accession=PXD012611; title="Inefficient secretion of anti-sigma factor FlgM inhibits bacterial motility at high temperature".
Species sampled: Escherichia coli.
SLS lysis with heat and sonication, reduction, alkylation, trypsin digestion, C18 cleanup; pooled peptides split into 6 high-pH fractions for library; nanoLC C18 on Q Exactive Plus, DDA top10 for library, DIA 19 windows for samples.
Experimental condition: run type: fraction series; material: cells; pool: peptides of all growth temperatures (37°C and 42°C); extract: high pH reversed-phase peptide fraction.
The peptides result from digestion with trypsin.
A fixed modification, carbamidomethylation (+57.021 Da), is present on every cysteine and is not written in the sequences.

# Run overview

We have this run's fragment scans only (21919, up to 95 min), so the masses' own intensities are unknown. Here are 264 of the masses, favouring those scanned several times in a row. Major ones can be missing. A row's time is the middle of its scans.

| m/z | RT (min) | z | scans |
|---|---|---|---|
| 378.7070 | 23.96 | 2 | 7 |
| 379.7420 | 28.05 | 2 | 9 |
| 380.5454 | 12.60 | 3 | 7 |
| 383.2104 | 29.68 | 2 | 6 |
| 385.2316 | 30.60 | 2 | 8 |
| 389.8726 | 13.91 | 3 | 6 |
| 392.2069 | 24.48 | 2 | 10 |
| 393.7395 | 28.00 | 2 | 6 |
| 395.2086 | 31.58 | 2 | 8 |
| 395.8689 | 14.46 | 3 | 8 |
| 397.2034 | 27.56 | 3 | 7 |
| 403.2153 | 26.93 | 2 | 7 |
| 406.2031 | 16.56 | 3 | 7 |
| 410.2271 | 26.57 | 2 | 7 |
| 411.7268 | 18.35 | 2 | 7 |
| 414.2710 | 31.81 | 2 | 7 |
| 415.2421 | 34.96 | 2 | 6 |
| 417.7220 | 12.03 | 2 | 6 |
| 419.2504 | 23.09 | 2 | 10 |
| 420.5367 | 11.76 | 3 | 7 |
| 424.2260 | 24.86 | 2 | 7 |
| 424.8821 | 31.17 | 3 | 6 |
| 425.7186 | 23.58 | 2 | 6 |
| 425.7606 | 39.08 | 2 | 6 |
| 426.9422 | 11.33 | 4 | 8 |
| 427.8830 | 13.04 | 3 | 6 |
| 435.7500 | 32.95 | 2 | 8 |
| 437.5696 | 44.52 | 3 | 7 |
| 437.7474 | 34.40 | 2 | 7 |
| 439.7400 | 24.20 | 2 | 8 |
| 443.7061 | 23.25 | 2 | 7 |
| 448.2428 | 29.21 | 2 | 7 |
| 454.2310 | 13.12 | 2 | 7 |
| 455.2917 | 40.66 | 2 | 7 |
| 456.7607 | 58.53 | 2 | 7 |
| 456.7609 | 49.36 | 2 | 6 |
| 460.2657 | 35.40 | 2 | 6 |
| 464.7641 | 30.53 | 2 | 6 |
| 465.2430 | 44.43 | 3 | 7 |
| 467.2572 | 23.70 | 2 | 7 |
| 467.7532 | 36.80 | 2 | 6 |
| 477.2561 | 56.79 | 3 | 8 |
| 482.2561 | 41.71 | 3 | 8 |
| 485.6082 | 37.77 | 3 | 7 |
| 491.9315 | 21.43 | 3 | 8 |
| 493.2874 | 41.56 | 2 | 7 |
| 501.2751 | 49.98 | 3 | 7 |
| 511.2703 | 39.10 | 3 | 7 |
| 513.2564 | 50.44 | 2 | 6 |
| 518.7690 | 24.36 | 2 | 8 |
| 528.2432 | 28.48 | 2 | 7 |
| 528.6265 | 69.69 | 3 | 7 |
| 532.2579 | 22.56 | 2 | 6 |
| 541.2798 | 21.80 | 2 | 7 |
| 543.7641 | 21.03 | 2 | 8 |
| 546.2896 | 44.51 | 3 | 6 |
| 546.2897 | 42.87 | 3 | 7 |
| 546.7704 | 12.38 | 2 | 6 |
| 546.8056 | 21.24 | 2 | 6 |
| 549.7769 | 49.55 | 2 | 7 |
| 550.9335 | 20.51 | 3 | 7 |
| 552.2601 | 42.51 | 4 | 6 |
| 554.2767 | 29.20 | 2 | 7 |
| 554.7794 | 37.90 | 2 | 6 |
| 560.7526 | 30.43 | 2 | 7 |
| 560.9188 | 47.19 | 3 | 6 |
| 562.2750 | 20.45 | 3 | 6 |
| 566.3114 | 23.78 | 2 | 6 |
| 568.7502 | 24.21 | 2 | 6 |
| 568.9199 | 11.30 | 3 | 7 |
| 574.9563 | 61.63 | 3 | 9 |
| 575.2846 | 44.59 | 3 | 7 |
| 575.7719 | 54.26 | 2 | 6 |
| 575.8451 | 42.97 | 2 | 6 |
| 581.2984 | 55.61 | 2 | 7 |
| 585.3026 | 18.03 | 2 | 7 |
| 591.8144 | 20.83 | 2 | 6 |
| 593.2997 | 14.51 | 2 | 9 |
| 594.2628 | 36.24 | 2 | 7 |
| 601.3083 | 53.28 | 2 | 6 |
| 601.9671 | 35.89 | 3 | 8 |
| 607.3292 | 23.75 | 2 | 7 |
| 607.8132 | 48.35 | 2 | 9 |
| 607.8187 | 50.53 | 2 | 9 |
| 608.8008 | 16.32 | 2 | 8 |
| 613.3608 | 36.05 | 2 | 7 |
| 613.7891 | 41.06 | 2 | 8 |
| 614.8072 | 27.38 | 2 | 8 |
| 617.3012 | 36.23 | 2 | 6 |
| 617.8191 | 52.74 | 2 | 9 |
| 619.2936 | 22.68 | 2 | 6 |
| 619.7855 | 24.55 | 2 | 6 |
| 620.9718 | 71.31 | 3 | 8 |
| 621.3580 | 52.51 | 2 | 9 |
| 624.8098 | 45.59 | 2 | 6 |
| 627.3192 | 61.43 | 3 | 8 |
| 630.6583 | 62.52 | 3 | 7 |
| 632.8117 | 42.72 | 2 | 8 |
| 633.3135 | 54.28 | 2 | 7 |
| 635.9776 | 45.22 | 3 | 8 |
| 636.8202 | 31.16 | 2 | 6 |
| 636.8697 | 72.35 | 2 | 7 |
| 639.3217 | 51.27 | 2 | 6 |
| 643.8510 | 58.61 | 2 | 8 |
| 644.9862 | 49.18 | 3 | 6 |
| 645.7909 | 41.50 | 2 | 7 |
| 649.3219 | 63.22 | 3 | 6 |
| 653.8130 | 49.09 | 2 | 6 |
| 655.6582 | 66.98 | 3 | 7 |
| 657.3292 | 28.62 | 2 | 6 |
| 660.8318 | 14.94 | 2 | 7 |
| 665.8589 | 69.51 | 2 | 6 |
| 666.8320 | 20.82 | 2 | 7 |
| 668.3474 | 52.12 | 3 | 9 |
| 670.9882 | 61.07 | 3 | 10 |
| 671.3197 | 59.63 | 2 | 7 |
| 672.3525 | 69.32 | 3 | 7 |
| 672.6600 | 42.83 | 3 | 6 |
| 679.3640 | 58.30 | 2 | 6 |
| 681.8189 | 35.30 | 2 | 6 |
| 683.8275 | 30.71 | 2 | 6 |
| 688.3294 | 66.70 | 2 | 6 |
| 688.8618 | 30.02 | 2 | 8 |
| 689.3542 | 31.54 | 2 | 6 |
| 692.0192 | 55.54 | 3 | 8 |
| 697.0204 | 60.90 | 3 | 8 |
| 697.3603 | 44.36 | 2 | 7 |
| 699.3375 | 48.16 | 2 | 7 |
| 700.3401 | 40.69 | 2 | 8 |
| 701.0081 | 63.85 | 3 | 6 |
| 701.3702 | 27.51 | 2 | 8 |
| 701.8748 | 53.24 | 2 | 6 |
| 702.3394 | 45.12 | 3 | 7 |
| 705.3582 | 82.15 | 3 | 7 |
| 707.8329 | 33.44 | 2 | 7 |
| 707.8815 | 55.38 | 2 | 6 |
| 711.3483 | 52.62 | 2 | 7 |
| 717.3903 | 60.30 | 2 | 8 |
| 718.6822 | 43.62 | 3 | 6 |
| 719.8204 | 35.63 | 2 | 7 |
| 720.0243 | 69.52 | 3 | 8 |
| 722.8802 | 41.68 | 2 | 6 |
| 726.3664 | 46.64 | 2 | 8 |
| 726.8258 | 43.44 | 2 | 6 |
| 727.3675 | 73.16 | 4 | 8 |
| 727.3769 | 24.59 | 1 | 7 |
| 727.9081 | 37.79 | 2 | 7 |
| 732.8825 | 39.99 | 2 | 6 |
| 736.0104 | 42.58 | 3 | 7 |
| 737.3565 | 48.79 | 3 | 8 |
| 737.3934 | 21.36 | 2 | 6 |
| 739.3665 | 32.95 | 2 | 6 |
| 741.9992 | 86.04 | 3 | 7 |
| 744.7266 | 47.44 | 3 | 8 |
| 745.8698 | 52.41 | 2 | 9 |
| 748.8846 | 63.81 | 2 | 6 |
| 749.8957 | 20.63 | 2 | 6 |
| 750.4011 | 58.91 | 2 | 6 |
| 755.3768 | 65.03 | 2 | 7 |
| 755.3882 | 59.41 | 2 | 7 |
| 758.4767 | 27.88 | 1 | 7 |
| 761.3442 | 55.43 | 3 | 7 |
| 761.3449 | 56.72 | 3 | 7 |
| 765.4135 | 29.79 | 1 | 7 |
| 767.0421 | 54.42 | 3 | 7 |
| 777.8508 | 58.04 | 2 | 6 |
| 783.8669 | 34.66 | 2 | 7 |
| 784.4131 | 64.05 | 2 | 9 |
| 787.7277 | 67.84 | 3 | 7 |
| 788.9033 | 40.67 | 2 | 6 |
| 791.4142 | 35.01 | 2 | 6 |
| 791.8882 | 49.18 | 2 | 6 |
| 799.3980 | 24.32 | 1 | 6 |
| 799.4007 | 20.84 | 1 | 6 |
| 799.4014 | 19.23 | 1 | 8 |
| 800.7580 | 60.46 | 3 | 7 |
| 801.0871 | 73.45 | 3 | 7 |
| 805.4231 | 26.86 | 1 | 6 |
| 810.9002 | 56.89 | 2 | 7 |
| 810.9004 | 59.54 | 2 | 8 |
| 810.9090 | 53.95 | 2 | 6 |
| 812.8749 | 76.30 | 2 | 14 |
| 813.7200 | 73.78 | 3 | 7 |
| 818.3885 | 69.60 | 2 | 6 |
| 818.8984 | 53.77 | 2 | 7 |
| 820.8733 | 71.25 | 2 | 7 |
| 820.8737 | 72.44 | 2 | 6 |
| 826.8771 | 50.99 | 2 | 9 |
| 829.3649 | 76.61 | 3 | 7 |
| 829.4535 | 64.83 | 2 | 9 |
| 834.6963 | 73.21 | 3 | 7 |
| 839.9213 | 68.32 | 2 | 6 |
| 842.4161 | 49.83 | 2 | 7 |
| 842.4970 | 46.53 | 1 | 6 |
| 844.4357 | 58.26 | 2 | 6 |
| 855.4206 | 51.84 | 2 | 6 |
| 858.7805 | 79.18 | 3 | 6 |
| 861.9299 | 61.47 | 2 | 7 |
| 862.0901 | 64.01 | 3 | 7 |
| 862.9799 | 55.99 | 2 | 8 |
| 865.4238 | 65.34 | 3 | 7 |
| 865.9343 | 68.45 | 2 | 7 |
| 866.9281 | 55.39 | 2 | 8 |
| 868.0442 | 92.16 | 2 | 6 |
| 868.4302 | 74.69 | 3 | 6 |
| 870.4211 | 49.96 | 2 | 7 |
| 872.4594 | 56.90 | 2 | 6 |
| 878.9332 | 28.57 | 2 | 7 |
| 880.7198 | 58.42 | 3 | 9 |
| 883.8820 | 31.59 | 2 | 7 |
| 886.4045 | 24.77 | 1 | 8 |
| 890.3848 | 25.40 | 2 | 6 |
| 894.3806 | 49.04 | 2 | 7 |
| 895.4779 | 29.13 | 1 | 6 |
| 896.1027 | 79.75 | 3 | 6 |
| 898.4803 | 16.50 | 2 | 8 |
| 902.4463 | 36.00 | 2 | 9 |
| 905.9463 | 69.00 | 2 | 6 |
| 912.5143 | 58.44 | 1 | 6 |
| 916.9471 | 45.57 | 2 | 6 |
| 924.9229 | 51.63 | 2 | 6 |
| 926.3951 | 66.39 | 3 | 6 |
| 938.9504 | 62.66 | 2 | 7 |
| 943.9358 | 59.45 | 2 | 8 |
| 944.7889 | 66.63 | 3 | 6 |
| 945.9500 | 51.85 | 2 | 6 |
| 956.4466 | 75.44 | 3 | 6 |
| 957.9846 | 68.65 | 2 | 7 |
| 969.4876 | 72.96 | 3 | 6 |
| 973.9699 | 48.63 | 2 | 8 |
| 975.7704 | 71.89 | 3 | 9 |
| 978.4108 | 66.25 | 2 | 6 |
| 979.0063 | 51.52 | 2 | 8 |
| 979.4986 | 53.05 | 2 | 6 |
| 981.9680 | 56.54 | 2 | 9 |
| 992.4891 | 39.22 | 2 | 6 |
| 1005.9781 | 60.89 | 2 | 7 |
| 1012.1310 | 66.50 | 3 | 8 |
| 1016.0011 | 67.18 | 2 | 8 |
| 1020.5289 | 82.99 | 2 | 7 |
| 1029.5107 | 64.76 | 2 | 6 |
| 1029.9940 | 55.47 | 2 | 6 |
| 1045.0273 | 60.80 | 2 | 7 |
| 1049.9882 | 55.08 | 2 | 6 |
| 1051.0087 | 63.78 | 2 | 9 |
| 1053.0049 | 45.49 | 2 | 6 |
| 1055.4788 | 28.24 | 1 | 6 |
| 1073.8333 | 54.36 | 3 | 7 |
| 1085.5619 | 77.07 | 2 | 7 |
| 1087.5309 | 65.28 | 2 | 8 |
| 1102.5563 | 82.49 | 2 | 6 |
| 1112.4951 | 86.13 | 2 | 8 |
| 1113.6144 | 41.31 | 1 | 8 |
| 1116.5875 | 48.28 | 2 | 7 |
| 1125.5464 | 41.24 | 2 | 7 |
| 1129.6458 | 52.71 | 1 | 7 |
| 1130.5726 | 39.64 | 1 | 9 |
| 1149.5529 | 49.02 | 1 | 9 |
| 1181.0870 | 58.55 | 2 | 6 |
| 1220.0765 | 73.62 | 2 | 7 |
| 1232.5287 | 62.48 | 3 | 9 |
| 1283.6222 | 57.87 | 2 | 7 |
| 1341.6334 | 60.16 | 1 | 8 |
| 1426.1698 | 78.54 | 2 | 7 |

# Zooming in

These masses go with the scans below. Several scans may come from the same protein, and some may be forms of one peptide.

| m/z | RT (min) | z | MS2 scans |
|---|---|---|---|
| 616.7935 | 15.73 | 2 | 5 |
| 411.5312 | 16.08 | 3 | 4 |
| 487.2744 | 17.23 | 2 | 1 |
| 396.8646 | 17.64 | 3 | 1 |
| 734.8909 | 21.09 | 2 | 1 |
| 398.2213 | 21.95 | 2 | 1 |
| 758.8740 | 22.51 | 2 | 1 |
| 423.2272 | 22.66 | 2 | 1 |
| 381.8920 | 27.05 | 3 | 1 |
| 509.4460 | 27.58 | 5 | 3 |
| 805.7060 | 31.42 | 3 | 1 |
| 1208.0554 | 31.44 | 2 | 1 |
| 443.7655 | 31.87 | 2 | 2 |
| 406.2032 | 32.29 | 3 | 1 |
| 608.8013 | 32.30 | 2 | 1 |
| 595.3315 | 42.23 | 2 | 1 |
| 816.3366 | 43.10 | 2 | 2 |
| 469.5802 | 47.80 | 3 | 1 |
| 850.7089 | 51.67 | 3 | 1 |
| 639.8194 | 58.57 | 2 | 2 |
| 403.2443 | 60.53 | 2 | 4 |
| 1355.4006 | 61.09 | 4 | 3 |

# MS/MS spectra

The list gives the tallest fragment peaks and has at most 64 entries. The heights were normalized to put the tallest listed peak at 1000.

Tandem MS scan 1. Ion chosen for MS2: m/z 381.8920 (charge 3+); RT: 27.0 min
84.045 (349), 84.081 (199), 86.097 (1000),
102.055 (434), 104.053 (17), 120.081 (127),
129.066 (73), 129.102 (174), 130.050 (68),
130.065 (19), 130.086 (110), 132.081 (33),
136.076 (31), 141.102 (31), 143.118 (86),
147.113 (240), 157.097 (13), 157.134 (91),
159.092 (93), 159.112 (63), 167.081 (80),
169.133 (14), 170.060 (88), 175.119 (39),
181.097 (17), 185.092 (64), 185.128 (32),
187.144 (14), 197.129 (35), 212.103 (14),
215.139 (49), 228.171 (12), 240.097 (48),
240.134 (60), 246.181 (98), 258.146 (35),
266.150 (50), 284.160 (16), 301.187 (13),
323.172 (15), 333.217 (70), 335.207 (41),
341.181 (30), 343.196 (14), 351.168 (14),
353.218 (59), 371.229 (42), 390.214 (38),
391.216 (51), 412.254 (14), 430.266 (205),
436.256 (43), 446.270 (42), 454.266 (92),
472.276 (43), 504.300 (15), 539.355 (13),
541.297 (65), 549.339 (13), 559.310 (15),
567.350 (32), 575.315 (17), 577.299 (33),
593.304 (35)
Likeliest peptide: EKLTIEPSVK
Estimated confidence: near certain, 99%
Other possibilities: none
Peak annotations: immonium E-H2O at 84.045, immonium K-NH3 at 84.081, immonium L/I at 86.097, a1 at 102.055, y1-H2O at 129.102, y1-NH3 at 130.086, y1 at 147.113, internal PS-CO at 157.097, internal PS-H2O at 167.081, internal PS at 185.092, internal LT-CO at 187.144, internal LT-H2O at 197.129, internal LT at 215.139, y2-H2O at 228.171, b2-H2O at 240.134, y2 at 246.181, b2 at 258.146, internal PSV-H2O at 266.150, internal PSV at 284.160, y3 at 333.217, b3-H2O at 353.218, b3 at 371.229, y4-H2O at 412.254, y4 at 430.266, b4-H2O at 454.266, b4 at 472.276, y5-H2O at 541.297, y5 at 559.310, b5-H2O at 567.350

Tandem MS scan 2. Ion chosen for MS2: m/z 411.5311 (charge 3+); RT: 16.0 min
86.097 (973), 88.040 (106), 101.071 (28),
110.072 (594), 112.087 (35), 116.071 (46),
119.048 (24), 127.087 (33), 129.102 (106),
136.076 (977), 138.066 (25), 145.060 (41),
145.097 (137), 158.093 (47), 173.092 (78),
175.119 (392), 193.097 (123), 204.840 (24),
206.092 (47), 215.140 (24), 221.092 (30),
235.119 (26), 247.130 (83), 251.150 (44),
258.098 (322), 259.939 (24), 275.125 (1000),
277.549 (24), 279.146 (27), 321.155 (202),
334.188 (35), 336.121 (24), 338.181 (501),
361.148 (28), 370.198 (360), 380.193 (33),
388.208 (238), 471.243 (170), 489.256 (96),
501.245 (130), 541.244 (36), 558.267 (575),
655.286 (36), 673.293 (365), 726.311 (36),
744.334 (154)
Likeliest peptide: HHITADGYYR
Estimated confidence: near certain, 99%
Other possibilities: none
Peak annotations: immonium L/I at 86.097, immonium D at 88.040, immonium H at 110.072, immonium R-NH3 at 112.087, immonium Y at 136.076, b2(2+) at 138.066, internal TA-CO at 145.097, y1-NH3 at 158.093, internal TA at 173.092, y1 at 175.119, internal GY-CO at 193.097, internal IT at 215.140, internal GY at 221.092, a2 at 247.130, internal HI at 251.150, b2 at 275.125, y2-NH3 at 321.155, internal DGY at 336.121, y2 at 338.181, b3-H2O at 370.198, b3 at 388.208, b4-H2O at 471.243, b4 at 489.256, y3 at 501.245, y4-NH3 at 541.244, y4 at 558.267, y5-H2O at 655.286, y5 at 673.293, y6 at 744.334

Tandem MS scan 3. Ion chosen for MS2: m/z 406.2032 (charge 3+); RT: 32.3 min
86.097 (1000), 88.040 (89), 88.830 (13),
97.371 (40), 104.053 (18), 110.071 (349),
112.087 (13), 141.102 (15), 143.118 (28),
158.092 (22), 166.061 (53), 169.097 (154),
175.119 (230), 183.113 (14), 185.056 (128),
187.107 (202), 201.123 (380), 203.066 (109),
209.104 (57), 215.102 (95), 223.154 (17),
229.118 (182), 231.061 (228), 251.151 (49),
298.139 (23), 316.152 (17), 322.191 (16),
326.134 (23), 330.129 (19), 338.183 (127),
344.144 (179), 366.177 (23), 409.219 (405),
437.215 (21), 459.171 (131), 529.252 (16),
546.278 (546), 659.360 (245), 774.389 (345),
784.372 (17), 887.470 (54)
Likeliest peptide: VDDLDIHAYR
Estimated confidence: near certain, 99%
Other possibilities: none
Peak annotations: immonium L/I at 86.097, immonium D at 88.040, immonium H at 110.071, immonium R-NH3 at 112.087, y1-NH3 at 158.092, y1 at 175.119, a2 at 187.107, internal DL-CO at 201.123, internal DD-CO at 203.066, internal HA at 209.104, b2 at 215.102, internal IH-CO at 223.154, internal DL at 229.118, internal DD at 231.061, internal IH at 251.151, b3 at 330.129, y2 at 338.183, internal DDL at 344.144, internal DIH at 366.177, y3 at 409.219, internal DIHA at 437.215, internal DDLD at 459.171, y4-NH3 at 529.252, y4 at 546.278, y5 at 659.360, y6 at 774.389, y7 at 887.470

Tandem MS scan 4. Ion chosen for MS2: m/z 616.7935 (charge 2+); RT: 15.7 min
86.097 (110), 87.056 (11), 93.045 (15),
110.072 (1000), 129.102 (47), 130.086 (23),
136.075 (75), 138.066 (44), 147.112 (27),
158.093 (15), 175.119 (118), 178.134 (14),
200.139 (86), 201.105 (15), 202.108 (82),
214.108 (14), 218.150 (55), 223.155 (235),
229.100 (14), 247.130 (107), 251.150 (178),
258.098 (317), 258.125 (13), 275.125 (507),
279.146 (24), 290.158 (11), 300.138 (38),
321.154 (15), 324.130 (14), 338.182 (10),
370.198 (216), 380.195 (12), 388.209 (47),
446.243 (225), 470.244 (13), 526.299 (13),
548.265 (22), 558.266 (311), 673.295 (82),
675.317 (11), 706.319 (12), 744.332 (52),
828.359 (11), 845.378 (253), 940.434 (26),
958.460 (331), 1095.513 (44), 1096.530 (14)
The same neutral mass as scan 2, at another charge and at about the same time. Shared peaks include that scan's b2, b3, y1, y2, y4, y5 and y6.
Likeliest peptide: HHITADGYYR
Estimated confidence: near certain, 99%
Other possibilities: none
Peak annotations: immonium L/I at 86.097, immonium H at 110.072, immonium Y at 136.075, y1-NH3 at 158.093, y1 at 175.119, internal HI-CO at 223.155, a2 at 247.130, internal HI at 251.150, b2 at 275.125, y2-NH3 at 321.154, y2 at 338.182, b3-H2O at 370.198, b3 at 388.209, y9(2+) at 548.265, y4 at 558.266, y5 at 673.295, b6 at 675.317, y6 at 744.332, y7-NH3 at 828.359, y7 at 845.378, y8 at 958.460, y9 at 1095.513

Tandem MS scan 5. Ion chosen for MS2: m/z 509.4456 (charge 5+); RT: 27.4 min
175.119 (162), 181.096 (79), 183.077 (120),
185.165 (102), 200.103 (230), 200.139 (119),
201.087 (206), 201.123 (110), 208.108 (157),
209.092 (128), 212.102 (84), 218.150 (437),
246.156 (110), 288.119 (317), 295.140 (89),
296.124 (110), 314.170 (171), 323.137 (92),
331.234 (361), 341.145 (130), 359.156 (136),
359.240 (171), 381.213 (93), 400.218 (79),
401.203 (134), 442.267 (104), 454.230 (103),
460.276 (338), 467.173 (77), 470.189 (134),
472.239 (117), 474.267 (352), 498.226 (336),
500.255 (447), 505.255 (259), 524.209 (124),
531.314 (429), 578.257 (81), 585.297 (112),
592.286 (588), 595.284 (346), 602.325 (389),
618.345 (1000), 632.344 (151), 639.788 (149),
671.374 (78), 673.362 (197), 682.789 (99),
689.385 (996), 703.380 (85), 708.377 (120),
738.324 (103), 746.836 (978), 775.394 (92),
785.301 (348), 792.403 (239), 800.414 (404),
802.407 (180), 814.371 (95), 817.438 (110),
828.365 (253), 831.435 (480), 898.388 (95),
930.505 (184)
Likeliest peptide: KAEEHISSSHGDVDYAQASAELAK
Estimated confidence: near certain, 99%
Other possibilities: none
Peak annotations: internal AE-H2O at 183.077, internal AQ at 200.103, b2 at 200.139, internal AE at 201.087, y2-NH3 at 201.123, y2 at 218.150, internal SAE at 288.119, internal AEL at 314.170, y3 at 331.234, internal ASAE at 359.156, y8-H2O(2+) at 400.218, internal SAEL at 401.203, y4-H2O at 442.267, y4 at 460.276, b14(3+) at 498.226, y5 at 531.314, b5-NH3 at 578.257, b5 at 595.284, y6 at 618.345, b12(2+) at 639.788, y7-H2O at 671.374, y7 at 689.385, b21(3+) at 738.324, b14(2+) at 746.836, y8-NH3 at 800.414, y8 at 817.438, b15(2+) at 828.365

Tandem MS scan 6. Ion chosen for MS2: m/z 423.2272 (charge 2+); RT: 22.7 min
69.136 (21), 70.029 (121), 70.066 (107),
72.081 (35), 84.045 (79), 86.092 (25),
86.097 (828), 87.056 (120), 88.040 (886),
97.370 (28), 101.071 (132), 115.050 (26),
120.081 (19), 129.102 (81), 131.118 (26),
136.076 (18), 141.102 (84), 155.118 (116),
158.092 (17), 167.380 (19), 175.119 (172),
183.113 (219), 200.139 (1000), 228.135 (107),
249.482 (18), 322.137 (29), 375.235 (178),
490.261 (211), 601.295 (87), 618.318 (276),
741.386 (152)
Likeliest peptide: NLQDSLR
Estimated confidence: near certain, 99%
Other possibilities: none
Peak annotations: immonium Q-NH3 at 84.045, immonium L/I at 86.097, a1 at 87.056, immonium D at 88.040, immonium Q at 101.071, y1-NH3 at 158.092, y1 at 175.119, a2 at 200.139, b2 at 228.135, y3 at 375.235, y4 at 490.261, y5-NH3 at 601.295, y5 at 618.318

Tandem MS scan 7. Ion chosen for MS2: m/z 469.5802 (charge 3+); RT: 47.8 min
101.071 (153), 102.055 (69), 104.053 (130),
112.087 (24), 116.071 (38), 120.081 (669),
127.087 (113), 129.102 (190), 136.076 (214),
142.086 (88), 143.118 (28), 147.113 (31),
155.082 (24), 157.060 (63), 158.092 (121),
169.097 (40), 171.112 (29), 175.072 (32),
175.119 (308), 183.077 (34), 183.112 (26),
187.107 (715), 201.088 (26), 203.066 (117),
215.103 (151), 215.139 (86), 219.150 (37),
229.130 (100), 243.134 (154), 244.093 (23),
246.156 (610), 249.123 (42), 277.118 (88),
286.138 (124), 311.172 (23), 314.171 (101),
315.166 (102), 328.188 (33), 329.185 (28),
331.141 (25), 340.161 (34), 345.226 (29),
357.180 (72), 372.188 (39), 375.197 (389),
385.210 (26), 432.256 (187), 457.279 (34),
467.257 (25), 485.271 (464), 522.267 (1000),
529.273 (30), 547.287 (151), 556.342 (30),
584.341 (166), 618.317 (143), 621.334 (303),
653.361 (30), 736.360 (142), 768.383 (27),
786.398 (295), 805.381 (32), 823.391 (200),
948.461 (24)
Likeliest peptide: KAN[Deamidated]GLVSDVFEAR
Estimated confidence: near certain, 98%
Other possibilities: none
Peak annotations: immonium E at 102.055, immonium R-NH3 at 112.087, immonium F at 120.081, internal GL-CO at 143.118, y1-NH3 at 158.092, internal VS-H2O at 169.097, internal GL at 171.112, internal SD-CO at 175.072, y1 at 175.119, internal EA-H2O at 183.077, b2-NH3 at 183.112, internal VS at 187.107, internal EA at 201.088, internal SD at 203.066, internal DV at 215.103, y2-NH3 at 229.130, internal AN[Deamidated]G at 244.093, y2 at 246.156, internal FE-CO at 249.123, internal FE at 277.118, internal N[Deamidated]GL at 286.138, y5(2+) at 311.172, b3 at 315.166, b4 at 372.188, y3 at 375.197, internal N[Deamidated]GLV at 385.210, a5 at 457.279, b5-H2O at 467.257, b5 at 485.271, y4 at 522.267, a6 at 556.342, b6 at 584.341, y5 at 621.334, b7-H2O at 653.361, y6 at 736.360, b8-H2O at 768.383, b8 at 786.398, y7-H2O at 805.381, y7 at 823.391

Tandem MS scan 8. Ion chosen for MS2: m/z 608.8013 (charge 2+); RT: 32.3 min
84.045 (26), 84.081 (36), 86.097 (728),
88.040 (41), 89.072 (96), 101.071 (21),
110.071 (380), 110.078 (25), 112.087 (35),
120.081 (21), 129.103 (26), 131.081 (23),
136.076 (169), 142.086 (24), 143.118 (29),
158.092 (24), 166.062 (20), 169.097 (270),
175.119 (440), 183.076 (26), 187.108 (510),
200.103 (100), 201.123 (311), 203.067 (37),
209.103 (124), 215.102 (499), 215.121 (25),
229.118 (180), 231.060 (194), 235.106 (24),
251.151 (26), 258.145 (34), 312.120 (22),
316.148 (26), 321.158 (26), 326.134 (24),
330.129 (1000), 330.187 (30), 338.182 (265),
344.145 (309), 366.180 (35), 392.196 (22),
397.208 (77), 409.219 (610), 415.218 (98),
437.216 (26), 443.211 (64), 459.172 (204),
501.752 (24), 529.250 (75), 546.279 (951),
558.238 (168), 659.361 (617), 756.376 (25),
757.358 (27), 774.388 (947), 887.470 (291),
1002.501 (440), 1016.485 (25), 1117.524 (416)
Same neutral mass as scan 3, in a different charge state and at about the same time. Shared peaks include scan 3's b3, y1, y2, y3, y4, y5, y6 and y7.
Likeliest peptide: VDDLDIHAYR
Estimated confidence: near certain, 99%
Other possibilities: none
Peak annotations: immonium L/I at 86.097, immonium D at 88.040, immonium H at 110.071, immonium R-NH3 at 112.087, immonium Y at 136.076, y1-NH3 at 158.092, y1 at 175.119, a2 at 187.108, internal DL-CO at 201.123, internal DD-CO at 203.067, internal HA at 209.103, b2 at 215.102, internal DL at 229.118, internal DD at 231.060, internal AY at 235.106, internal IH at 251.151, b3-H2O at 312.120, y2-NH3 at 321.158, b3 at 330.129, y5(2+) at 330.187, y2 at 338.182, internal DDL at 344.145, y3-NH3 at 392.196, y3 at 409.219, a4 at 415.218, internal DIHA at 437.216, b4 at 443.211, internal DDLD at 459.172, y8(2+) at 501.752, y4-NH3 at 529.250, y4 at 546.279, b5 at 558.238, y5 at 659.361, y6-H2O at 756.376, y6-NH3 at 757.358, y6 at 774.388, y7 at 887.470, y8 at 1002.501, y9 at 1117.524

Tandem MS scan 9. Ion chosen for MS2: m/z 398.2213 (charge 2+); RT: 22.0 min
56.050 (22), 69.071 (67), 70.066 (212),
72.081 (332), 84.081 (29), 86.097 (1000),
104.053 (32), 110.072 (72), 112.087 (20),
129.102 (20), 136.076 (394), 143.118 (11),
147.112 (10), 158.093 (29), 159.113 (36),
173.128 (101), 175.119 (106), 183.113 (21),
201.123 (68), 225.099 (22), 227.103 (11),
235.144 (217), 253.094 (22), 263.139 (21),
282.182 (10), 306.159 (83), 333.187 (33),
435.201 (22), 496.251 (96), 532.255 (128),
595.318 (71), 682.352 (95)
Likeliest peptide: ISVYSAR
Estimated confidence: near certain, 99%
Other possibilities: none
Peak annotations: immonium V at 72.081, immonium L/I at 86.097, immonium R-NH3 at 112.087, immonium Y at 136.076, y1-NH3 at 158.093, a2 at 173.128, y1 at 175.119, b2-H2O at 183.113, b2 at 201.123, internal VY-CO at 235.144, internal VY at 263.139, b3-H2O at 282.182, y3 at 333.187, y4 at 496.251, y5 at 595.318, y6 at 682.352

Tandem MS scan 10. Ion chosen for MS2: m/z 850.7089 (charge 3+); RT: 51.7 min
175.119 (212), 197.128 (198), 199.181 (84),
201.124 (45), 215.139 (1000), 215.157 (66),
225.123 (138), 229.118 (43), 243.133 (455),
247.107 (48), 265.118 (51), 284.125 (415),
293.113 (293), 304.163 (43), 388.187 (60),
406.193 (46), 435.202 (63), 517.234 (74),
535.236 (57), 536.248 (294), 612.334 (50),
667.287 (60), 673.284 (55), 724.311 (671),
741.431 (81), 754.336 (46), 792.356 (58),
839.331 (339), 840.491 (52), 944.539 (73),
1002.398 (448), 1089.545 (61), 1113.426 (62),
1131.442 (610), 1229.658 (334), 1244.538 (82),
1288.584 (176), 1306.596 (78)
Likeliest peptide: ELYEVERDGNTIEYDGMTMER
Estimated confidence: near certain, 99%
Other possibilities: none
Peak annotations: y1 at 175.119, internal EV-CO at 201.124, a2 at 215.139, b2-H2O at 225.123, internal EV at 229.118, b2 at 243.133, internal YE-CO at 265.118, internal YE at 293.113, y2 at 304.163, b3-H2O at 388.187, b3 at 406.193, y3 at 435.202, b4-H2O at 517.234, b4 at 535.236, y4 at 536.248, y5 at 667.287, y11(2+) at 673.284, y6 at 724.311, y7 at 839.331, y8 at 1002.398, y9-H2O at 1113.426, y9 at 1131.442, y10 at 1244.538, b11-H2O at 1288.584, b11 at 1306.596

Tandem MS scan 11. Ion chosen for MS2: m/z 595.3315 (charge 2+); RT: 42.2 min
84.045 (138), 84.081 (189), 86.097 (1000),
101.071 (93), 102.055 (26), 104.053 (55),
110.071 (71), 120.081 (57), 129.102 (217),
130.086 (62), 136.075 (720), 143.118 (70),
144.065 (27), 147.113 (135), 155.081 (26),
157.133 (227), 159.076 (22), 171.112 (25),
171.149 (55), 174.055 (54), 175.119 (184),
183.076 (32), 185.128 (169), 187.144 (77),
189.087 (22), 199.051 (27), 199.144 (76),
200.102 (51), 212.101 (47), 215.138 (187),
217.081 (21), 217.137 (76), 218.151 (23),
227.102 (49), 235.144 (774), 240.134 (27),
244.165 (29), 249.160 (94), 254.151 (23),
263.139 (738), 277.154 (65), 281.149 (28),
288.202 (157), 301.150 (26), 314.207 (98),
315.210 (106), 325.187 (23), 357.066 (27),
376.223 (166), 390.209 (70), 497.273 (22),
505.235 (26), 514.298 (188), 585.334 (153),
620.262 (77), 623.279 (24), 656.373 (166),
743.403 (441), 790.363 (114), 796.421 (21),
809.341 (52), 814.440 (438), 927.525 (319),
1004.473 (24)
Likeliest peptide: VYLASAAPEIR
Estimated confidence: near certain, 99%
Other possibilities: none
Peak annotations: immonium E-H2O at 84.045, immonium L/I at 86.097, immonium E at 102.055, immonium Y at 136.075, internal LA-CO at 157.133, internal AS at 159.076, y1 at 175.119, internal LA at 185.128, internal PE at 227.102, a2 at 235.144, internal AAP at 240.134, internal YL-CO at 249.160, b2 at 263.139, internal YL at 277.154, y2 at 288.202, internal ASAA at 301.150, b3 at 376.223, y4-NH3 at 497.273, y4 at 514.298, y5 at 585.334, y6 at 656.373, y7 at 743.403, y8 at 814.440, y9 at 927.525
Apparently also in the isolation window: DVHEAAADALGLDDSQR (3+, m/z 594.95): y3 at 390.209, y4 at 505.235, y5 at 620.262, b6 at 623.279, y7 at 790.363, b8 at 809.341

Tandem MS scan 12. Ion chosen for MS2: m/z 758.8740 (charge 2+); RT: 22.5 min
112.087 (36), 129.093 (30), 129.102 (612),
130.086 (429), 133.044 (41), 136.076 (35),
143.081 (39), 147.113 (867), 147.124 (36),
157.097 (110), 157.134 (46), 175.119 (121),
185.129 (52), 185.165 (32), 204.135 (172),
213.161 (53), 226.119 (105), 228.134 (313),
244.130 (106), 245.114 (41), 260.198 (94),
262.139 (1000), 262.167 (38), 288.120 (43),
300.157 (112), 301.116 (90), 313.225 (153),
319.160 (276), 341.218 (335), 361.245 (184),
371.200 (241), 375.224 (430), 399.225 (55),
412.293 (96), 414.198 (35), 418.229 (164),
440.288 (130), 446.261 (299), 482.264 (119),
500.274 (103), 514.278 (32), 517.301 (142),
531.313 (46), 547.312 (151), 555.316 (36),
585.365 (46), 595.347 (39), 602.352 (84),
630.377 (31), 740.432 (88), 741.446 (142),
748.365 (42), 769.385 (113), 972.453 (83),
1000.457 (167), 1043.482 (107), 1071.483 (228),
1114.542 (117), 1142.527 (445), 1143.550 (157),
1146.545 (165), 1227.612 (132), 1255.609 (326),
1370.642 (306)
Likeliest peptide: VDRPTAECAAALDK
Estimated confidence: near certain, 99%
Other possibilities: none
Peak annotations: immonium R-NH3 at 112.087, y1-H2O at 129.102, y1-NH3 at 130.086, immonium C(cam) at 133.044, internal AA at 143.081, y1 at 147.113, internal AL-CO at 157.134, internal AL at 185.129, y2-H2O at 244.130, y2-NH3 at 245.114, y2 at 262.139, internal ALD at 300.157, b3 at 371.200, y3 at 375.224, y4 at 446.261, y5-NH3 at 500.274, y5 at 517.301, y7 at 748.365, b7 at 769.385, a9 at 972.453, b9 at 1000.457, b10 at 1071.483, b11 at 1142.527, y11 at 1146.545, a12 at 1227.612, b12 at 1255.609, b13 at 1370.642

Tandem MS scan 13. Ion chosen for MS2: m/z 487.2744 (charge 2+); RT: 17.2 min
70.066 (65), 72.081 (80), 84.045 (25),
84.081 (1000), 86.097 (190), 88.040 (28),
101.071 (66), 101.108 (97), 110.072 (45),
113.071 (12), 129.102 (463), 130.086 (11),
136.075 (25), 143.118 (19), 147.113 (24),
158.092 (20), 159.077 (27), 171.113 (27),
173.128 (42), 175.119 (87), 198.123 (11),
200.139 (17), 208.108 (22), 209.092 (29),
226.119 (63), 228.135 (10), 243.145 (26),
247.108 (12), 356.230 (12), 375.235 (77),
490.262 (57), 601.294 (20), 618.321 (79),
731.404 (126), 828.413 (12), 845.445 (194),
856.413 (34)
Relative to scan 6, the neutral mass is about 128.09 Da heavier. The peaks in common include that scan's y1, y3, y4 and y5. Shifted by that mass: that scan's b2 to 356.230 (b3 here).
Likeliest peptide: KNLQDSLR
Estimated confidence: near certain, 99%
Other possibilities: none
Peak annotations: immonium Q-NH3 at 84.045, immonium K-NH3 at 84.081, immonium L/I at 86.097, immonium D at 88.040, immonium Q at 101.071, a1 at 101.108, y1-NH3 at 158.092, y1 at 175.119, b2-NH3 at 226.119, b2 at 243.145, b3 at 356.230, y3 at 375.235, y4 at 490.262, y5-NH3 at 601.294, y5 at 618.321, y6 at 731.404, y7 at 845.445

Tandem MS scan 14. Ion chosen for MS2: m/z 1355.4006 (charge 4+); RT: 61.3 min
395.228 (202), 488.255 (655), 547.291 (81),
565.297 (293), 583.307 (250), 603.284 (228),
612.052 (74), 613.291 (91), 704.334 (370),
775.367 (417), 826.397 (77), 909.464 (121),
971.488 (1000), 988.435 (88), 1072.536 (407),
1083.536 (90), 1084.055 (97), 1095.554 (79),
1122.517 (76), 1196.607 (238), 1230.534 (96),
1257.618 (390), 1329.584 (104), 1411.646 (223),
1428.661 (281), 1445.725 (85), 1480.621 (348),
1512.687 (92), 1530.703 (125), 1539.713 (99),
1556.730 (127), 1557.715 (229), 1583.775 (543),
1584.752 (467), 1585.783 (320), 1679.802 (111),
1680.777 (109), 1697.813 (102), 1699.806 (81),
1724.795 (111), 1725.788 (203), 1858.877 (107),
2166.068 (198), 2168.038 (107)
Likeliest peptide: none found

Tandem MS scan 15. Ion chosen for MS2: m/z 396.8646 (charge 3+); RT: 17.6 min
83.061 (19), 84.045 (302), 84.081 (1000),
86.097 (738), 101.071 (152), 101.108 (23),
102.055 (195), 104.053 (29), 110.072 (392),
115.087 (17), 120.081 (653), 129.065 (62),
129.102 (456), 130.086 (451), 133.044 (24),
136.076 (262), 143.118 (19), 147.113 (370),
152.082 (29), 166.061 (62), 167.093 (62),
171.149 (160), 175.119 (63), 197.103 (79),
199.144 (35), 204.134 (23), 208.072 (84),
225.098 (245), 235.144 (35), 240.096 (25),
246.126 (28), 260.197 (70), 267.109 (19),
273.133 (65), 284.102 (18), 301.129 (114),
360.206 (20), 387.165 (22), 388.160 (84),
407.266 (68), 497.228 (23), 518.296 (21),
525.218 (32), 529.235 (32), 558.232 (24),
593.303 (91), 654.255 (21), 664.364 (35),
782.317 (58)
Likeliest peptide: SHYHEQFLK
Estimated confidence: near certain, 99%
Other possibilities: none
Peak annotations: immonium E-H2O at 84.045, immonium K-NH3 at 84.081, immonium L/I at 86.097, immonium Q at 101.071, immonium K at 101.108, immonium E at 102.055, immonium H at 110.072, immonium F at 120.081, y1-H2O at 129.102, y1-NH3 at 130.086, immonium Y at 136.076, y1 at 147.113, a2 at 197.103, y3(2+) at 204.134, b2 at 225.098, y2 at 260.197, internal HE at 267.109, internal HY-CO at 273.133, internal HY at 301.129, b3 at 388.160, y3 at 407.266, y4-NH3 at 518.296, b4 at 525.218, internal YHEQ at 558.232, b5 at 654.255, y5 at 664.364, b6 at 782.317

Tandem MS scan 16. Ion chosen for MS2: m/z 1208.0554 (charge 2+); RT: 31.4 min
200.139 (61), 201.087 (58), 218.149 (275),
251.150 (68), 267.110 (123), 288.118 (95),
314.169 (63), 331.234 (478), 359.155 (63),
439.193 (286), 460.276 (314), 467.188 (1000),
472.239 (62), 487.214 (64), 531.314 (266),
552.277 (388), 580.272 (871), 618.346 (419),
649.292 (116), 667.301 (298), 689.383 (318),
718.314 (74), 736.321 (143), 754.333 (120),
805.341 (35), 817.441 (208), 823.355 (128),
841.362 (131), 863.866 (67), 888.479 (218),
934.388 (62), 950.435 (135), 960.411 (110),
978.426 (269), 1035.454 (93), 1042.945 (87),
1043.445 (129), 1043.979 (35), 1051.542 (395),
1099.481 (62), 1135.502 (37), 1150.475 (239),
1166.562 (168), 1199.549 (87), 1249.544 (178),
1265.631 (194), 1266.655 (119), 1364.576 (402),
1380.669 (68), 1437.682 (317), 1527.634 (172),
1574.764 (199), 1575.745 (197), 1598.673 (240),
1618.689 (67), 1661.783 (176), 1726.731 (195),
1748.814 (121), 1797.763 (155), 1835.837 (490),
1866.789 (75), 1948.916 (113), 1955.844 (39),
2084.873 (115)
Relative to scan 5, the neutral mass is about 128.10 Da lighter. Recurring here: that scan's y2, y3, y4, y5, y6, y7 and y8. Moved by the same mass: scan 5's b5 to 467.188 (b4 here).
Likeliest peptide: AEEHISSSHGDVDYAQASAELAK
Estimated confidence: near certain, 99%
Other possibilities: none
Peak annotations: y2-H2O at 200.139, b2 at 201.087, y2 at 218.149, internal HI at 251.150, internal EH at 267.110, internal SAE at 288.118, internal AEL at 314.169, y3 at 331.234, internal ASAE at 359.155, a4 at 439.193, y4 at 460.276, b4 at 467.188, y5 at 531.314, a5 at 552.277, b5 at 580.272, y6 at 618.346, b6-H2O at 649.292, b6 at 667.301, y7 at 689.383, b7-H2O at 736.321, b7 at 754.333, y8 at 817.441, b8-H2O at 823.355, b8 at 841.362, b16(2+) at 863.866, y9 at 888.479, b18-NH3(2+) at 934.388, a9 at 950.435, b9-H2O at 960.411, b9 at 978.426, b10 at 1035.454, b20(2+) at 1042.945, b20(2+) M+1 at 1043.445, y10 at 1051.542, b21(2+) at 1099.481, b11 at 1150.475, y11 at 1166.562, p-NH3(2+) at 1199.549, b12 at 1249.544, y12 at 1265.631, b13 at 1364.576, y13 at 1380.669, y14 at 1437.682, b14 at 1527.634, b15 at 1598.673, y16 at 1661.783, b16 at 1726.731, y17 at 1748.814, b17 at 1797.763, y18 at 1835.837, b18-H2O at 1866.789, y19 at 1948.916, b19 at 1955.844, b20 at 2084.873

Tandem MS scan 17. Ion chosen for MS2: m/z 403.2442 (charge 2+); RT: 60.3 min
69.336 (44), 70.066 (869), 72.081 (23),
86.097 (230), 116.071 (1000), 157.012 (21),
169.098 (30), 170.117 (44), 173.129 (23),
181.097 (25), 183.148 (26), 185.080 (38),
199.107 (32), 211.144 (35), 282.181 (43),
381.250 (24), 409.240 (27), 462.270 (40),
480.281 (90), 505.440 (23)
Likeliest peptide: APLPTPLP
Estimated confidence: near certain, 98%
Other possibilities: none
Peak annotations: immonium P at 70.066, immonium L/I at 86.097, y1 at 116.071, b2 at 169.098, internal PT-H2O at 181.097, internal PT at 199.107, y2-H2O at 211.144, b3 at 282.181, y4-H2O at 409.240, b5-H2O at 462.270, b5 at 480.281

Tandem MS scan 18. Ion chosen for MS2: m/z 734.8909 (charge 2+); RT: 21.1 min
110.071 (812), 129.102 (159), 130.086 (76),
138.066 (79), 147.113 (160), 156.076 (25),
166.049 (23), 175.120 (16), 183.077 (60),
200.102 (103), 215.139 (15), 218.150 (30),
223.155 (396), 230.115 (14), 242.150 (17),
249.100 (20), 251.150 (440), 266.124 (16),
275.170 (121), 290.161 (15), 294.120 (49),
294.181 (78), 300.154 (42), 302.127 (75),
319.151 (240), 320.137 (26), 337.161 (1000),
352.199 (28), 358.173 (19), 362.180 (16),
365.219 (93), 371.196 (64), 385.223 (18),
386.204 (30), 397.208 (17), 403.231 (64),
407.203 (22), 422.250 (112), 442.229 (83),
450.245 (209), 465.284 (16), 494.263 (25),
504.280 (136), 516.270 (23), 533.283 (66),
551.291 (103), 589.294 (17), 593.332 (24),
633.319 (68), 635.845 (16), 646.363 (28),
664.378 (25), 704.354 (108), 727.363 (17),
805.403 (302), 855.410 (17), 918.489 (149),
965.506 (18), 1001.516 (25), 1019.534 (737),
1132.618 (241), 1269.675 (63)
Likeliest peptide: AQHITITAETQGAK
Estimated confidence: near certain, 99%
Other possibilities: none
Peak annotations: immonium H at 110.071, y1-H2O at 129.102, y1-NH3 at 130.086, y1 at 147.113, b2-NH3 at 183.077, b2 at 200.102, internal IT at 215.139, y2 at 218.150, internal HI-CO at 223.155, internal TQ at 230.115, internal HI at 251.150, internal QH at 266.124, y3 at 275.170, b3-H2O at 319.151, b3-NH3 at 320.137, b3 at 337.161, internal HIT at 352.199, internal TQGA at 358.173, y4-NH3 at 386.204, y4 at 403.231, a4 at 422.250, b4 at 450.245, internal HITI at 465.284, y5 at 504.280, b5-H2O at 533.283, b5 at 551.291, b11-NH3(2+) at 589.294, y6 at 633.319, b6-H2O at 646.363, b6 at 664.378, y7 at 704.354, y8 at 805.403, y9 at 918.489, b9 at 965.506, y10-H2O at 1001.516, y10 at 1019.534, y11 at 1132.618, y12 at 1269.675

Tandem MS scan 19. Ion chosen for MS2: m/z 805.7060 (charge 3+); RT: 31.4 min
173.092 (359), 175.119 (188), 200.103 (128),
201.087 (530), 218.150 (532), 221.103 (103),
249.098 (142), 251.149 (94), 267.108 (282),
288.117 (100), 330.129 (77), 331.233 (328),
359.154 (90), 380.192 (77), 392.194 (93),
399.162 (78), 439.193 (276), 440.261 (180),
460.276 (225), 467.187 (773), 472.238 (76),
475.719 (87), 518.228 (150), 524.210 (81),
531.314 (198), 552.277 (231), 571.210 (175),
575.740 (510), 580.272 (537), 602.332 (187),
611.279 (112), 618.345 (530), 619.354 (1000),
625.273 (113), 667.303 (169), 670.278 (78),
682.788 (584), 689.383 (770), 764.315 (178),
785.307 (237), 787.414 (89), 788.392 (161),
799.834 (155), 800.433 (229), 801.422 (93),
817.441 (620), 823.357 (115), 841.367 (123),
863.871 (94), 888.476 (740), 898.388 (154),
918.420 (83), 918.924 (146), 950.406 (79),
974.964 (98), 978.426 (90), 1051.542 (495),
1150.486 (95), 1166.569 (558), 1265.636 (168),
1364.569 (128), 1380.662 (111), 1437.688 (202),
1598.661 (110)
The same neutral mass as scan 16, in a different charge state and at about the same time. Recurring here: that scan's y7, y8, y9, y10, y11, y12, y13 and y14.
Likeliest peptide: AEEHISSSHGDVDYAQASAELAK
Estimated confidence: near certain, 99%
Other possibilities: none
Peak annotations: a2 at 173.092, internal AQ at 200.103, b2 at 201.087, y2 at 218.150, internal EH-H2O at 249.098, internal HI at 251.149, internal EH at 267.108, internal SAE at 288.117, b3 at 330.129, y3 at 331.233, internal ASAE at 359.154, internal EHI at 380.192, internal SSSH at 399.162, a4 at 439.193, y4 at 460.276, b4 at 467.187, b10(2+) at 518.228, y5 at 531.314, a5 at 552.277, b11(2+) at 575.740, b5 at 580.272, y6 at 618.345, b12(2+) at 625.273, b6 at 667.303, b13(2+) at 682.788, y7 at 689.383, b14(2+) at 764.315, b15(2+) at 799.834, y8 at 817.441, b8-H2O at 823.357, b8 at 841.367, b16(2+) at 863.871, y9 at 888.476, y18(2+) at 918.420, y18(2+) M+1 at 918.924, y19(2+) at 974.964, b9 at 978.426, y10 at 1051.542, y11 at 1166.569, y12 at 1265.636, b13 at 1364.569, y13 at 1380.662, y14 at 1437.688, b15 at 1598.661

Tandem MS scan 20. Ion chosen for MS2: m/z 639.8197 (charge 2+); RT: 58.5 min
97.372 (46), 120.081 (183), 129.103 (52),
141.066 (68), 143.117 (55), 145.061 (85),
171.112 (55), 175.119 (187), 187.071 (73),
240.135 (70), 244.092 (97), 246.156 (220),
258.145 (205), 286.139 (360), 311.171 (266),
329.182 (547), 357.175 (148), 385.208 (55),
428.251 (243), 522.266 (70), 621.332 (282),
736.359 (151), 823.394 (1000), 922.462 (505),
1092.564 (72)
Compared with scan 7, this peptide measures about 128.09 Da lighter. The peaks in common include that scan's y1, y2, y4, y5, y6 and y7. Moved by the same mass: scan 7's b3 to 187.071 (b2 here), b4 to 244.092 (b3 here), b5 to 357.175 (b4 here).
Likeliest peptide: AN[Deamidated]GLVSDVFEAR
Estimated confidence: near certain, 98%
Other possibilities: none
Peak annotations: immonium F at 120.081, internal GL-CO at 143.117, internal GL at 171.112, y1 at 175.119, b2 at 187.071, b3 at 244.092, y2 at 246.156, internal N[Deamidated]GL at 286.139, a4 at 329.182, b4 at 357.175, internal N[Deamidated]GLV at 385.208, y4 at 522.266, y5 at 621.332, y6 at 736.359, y7 at 823.394, y8 at 922.462, y10 at 1092.564

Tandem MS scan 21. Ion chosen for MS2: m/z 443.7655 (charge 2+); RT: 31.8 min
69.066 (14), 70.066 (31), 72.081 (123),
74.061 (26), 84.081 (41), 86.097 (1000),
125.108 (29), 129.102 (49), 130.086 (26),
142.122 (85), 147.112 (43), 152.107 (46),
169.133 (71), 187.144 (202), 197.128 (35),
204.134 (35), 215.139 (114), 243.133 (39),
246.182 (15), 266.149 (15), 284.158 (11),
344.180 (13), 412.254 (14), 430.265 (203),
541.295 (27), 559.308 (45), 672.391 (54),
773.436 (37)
Against scan 1, this peptide measures about 257.14 Da lighter. The peaks in common include scan 1's y1, y2, y4 and y5. Shifted by that mass: scan 1's b4 to 215.139 (b2 here).
Likeliest peptide: LTIEPSVK
Estimated confidence: near certain, 99%
Other possibilities: none
Peak annotations: immonium P at 70.066, immonium V at 72.081, immonium T at 74.061, immonium K-NH3 at 84.081, immonium L/I at 86.097, y1-H2O at 129.102, y1-NH3 at 130.086, y1 at 147.112, a2 at 187.144, b2-H2O at 197.128, b2 at 215.139, internal IE at 243.133, y2 at 246.182, internal PSV-H2O at 266.149, internal PSV at 284.158, internal TIE at 344.180, y4-H2O at 412.254, y4 at 430.265, y5-H2O at 541.295, y5 at 559.308, y6 at 672.391, y7 at 773.436

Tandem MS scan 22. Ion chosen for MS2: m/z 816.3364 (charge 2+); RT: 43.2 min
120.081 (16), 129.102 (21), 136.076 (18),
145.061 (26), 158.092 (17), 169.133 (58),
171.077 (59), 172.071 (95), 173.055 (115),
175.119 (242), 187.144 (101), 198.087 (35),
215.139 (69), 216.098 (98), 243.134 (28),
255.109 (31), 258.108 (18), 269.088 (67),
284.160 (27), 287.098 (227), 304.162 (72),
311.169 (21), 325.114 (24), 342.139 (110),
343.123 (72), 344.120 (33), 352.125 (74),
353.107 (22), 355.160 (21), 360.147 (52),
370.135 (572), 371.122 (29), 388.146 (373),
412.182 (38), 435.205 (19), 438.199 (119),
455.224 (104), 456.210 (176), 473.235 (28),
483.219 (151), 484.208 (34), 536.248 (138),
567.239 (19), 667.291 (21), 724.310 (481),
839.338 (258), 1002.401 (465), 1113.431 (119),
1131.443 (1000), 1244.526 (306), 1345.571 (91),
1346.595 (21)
Compared with scan 10, this peptide measures about 918.45 Da lighter. Recurring here: that scan's y3, y4, y5, y6, y7, y8, y9 and y10. Shifted by that mass: that scan's b11 to 388.146 (b4 here).
Likeliest peptide: DGNTIEYDGMTMER
Estimated confidence: near certain, 99%
Other possibilities: none
Peak annotations: immonium Y at 136.076, a2 at 145.061, y1-NH3 at 158.092, internal GN at 172.071, b2 at 173.055, y1 at 175.119, internal TI-CO at 187.144, internal NT-H2O at 198.087, internal TI at 215.139, internal NT at 216.098, internal IE at 243.134, b3-H2O at 269.088, b3 at 287.098, y2 at 304.162, b4-H2O at 370.135, b4-NH3 at 371.122, b4 at 388.146, y3 at 435.205, b5-H2O at 483.219, b5-NH3 at 484.208, y4 at 536.248, y5 at 667.291, y6 at 724.310, y7 at 839.338, y8 at 1002.401, y9-H2O at 1113.431, y9 at 1131.443, y10 at 1244.526, y11 at 1345.571

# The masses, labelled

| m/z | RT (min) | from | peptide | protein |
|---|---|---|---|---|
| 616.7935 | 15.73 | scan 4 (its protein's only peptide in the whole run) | HHITADGYYR | rpmF (rests on one peptide) |
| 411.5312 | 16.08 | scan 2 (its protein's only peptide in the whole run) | HHITADGYYR | rpmF (rests on one peptide) |
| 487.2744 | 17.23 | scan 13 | KNLQDSLR | wzzB |
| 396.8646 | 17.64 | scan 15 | SHYHEQFLK | ycgR |
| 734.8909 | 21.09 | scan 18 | AQHITITAETQGAK | ycgR |
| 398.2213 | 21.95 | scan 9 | ISVYSAR | purF |
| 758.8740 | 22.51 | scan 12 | VDRPTAECAAALDK | yedD |
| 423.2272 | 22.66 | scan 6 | NLQDSLR | wzzB |
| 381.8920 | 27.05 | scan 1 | EKLTIEPSVK | wzzB |
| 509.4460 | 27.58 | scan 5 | KAEEHISSSHGDVDYAQASAELAK | atpC |
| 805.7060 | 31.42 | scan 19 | AEEHISSSHGDVDYAQASAELAK | atpC |
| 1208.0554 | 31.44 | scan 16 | AEEHISSSHGDVDYAQASAELAK | atpC |
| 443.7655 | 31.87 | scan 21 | LTIEPSVK | wzzB |
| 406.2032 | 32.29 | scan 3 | VDDLDIHAYR | wzzB |
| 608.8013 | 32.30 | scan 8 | VDDLDIHAYR | wzzB |
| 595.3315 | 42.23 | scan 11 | VYLASAAPEIR | purF |
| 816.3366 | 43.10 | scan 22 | DGNTIEYDGMTMER | yedD |
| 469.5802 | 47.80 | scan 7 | KAN[Deamidated]GLVSDVFEAR | purF |
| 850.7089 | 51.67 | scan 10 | ELYEVERDGNTIEYDGMTMER | yedD |
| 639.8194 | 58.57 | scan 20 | AN[Deamidated]GLVSDVFEAR | purF |
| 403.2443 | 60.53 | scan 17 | APLPTPLP | yedD |
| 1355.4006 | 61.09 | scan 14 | no label | - |

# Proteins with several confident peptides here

- Scans 1, 3, 6, 8, 13 and 21: 5 peptides of Chain length determinant protein (wzzB, P76372). These scans cover residues 117-126, 176-183 and 270-279 of its 326 residues.
- Scans 5, 16 and 19: 2 peptides of ATP synthase epsilon chain (atpC, P58646). These scans cover residues 101-124 of its 139 residues.
- Scans 7, 9, 11 and 20: 4 peptides of Amidophosphoribosyltransferase (purF, P0AG16). These scans cover residues 47-59, 270-276 and 391-401 of its 505 residues.
- Scans 10, 12, 17 and 22: 4 peptides of Uncharacterized lipoprotein YedD (yedD, P31063). These scans cover residues 95-137 of its 137 residues.
- Scans 15 and 18: 2 peptides of Flagellar brake protein YcgR (ycgR, P76010). These scans cover residues 2-10 and 68-81 of its 244 residues.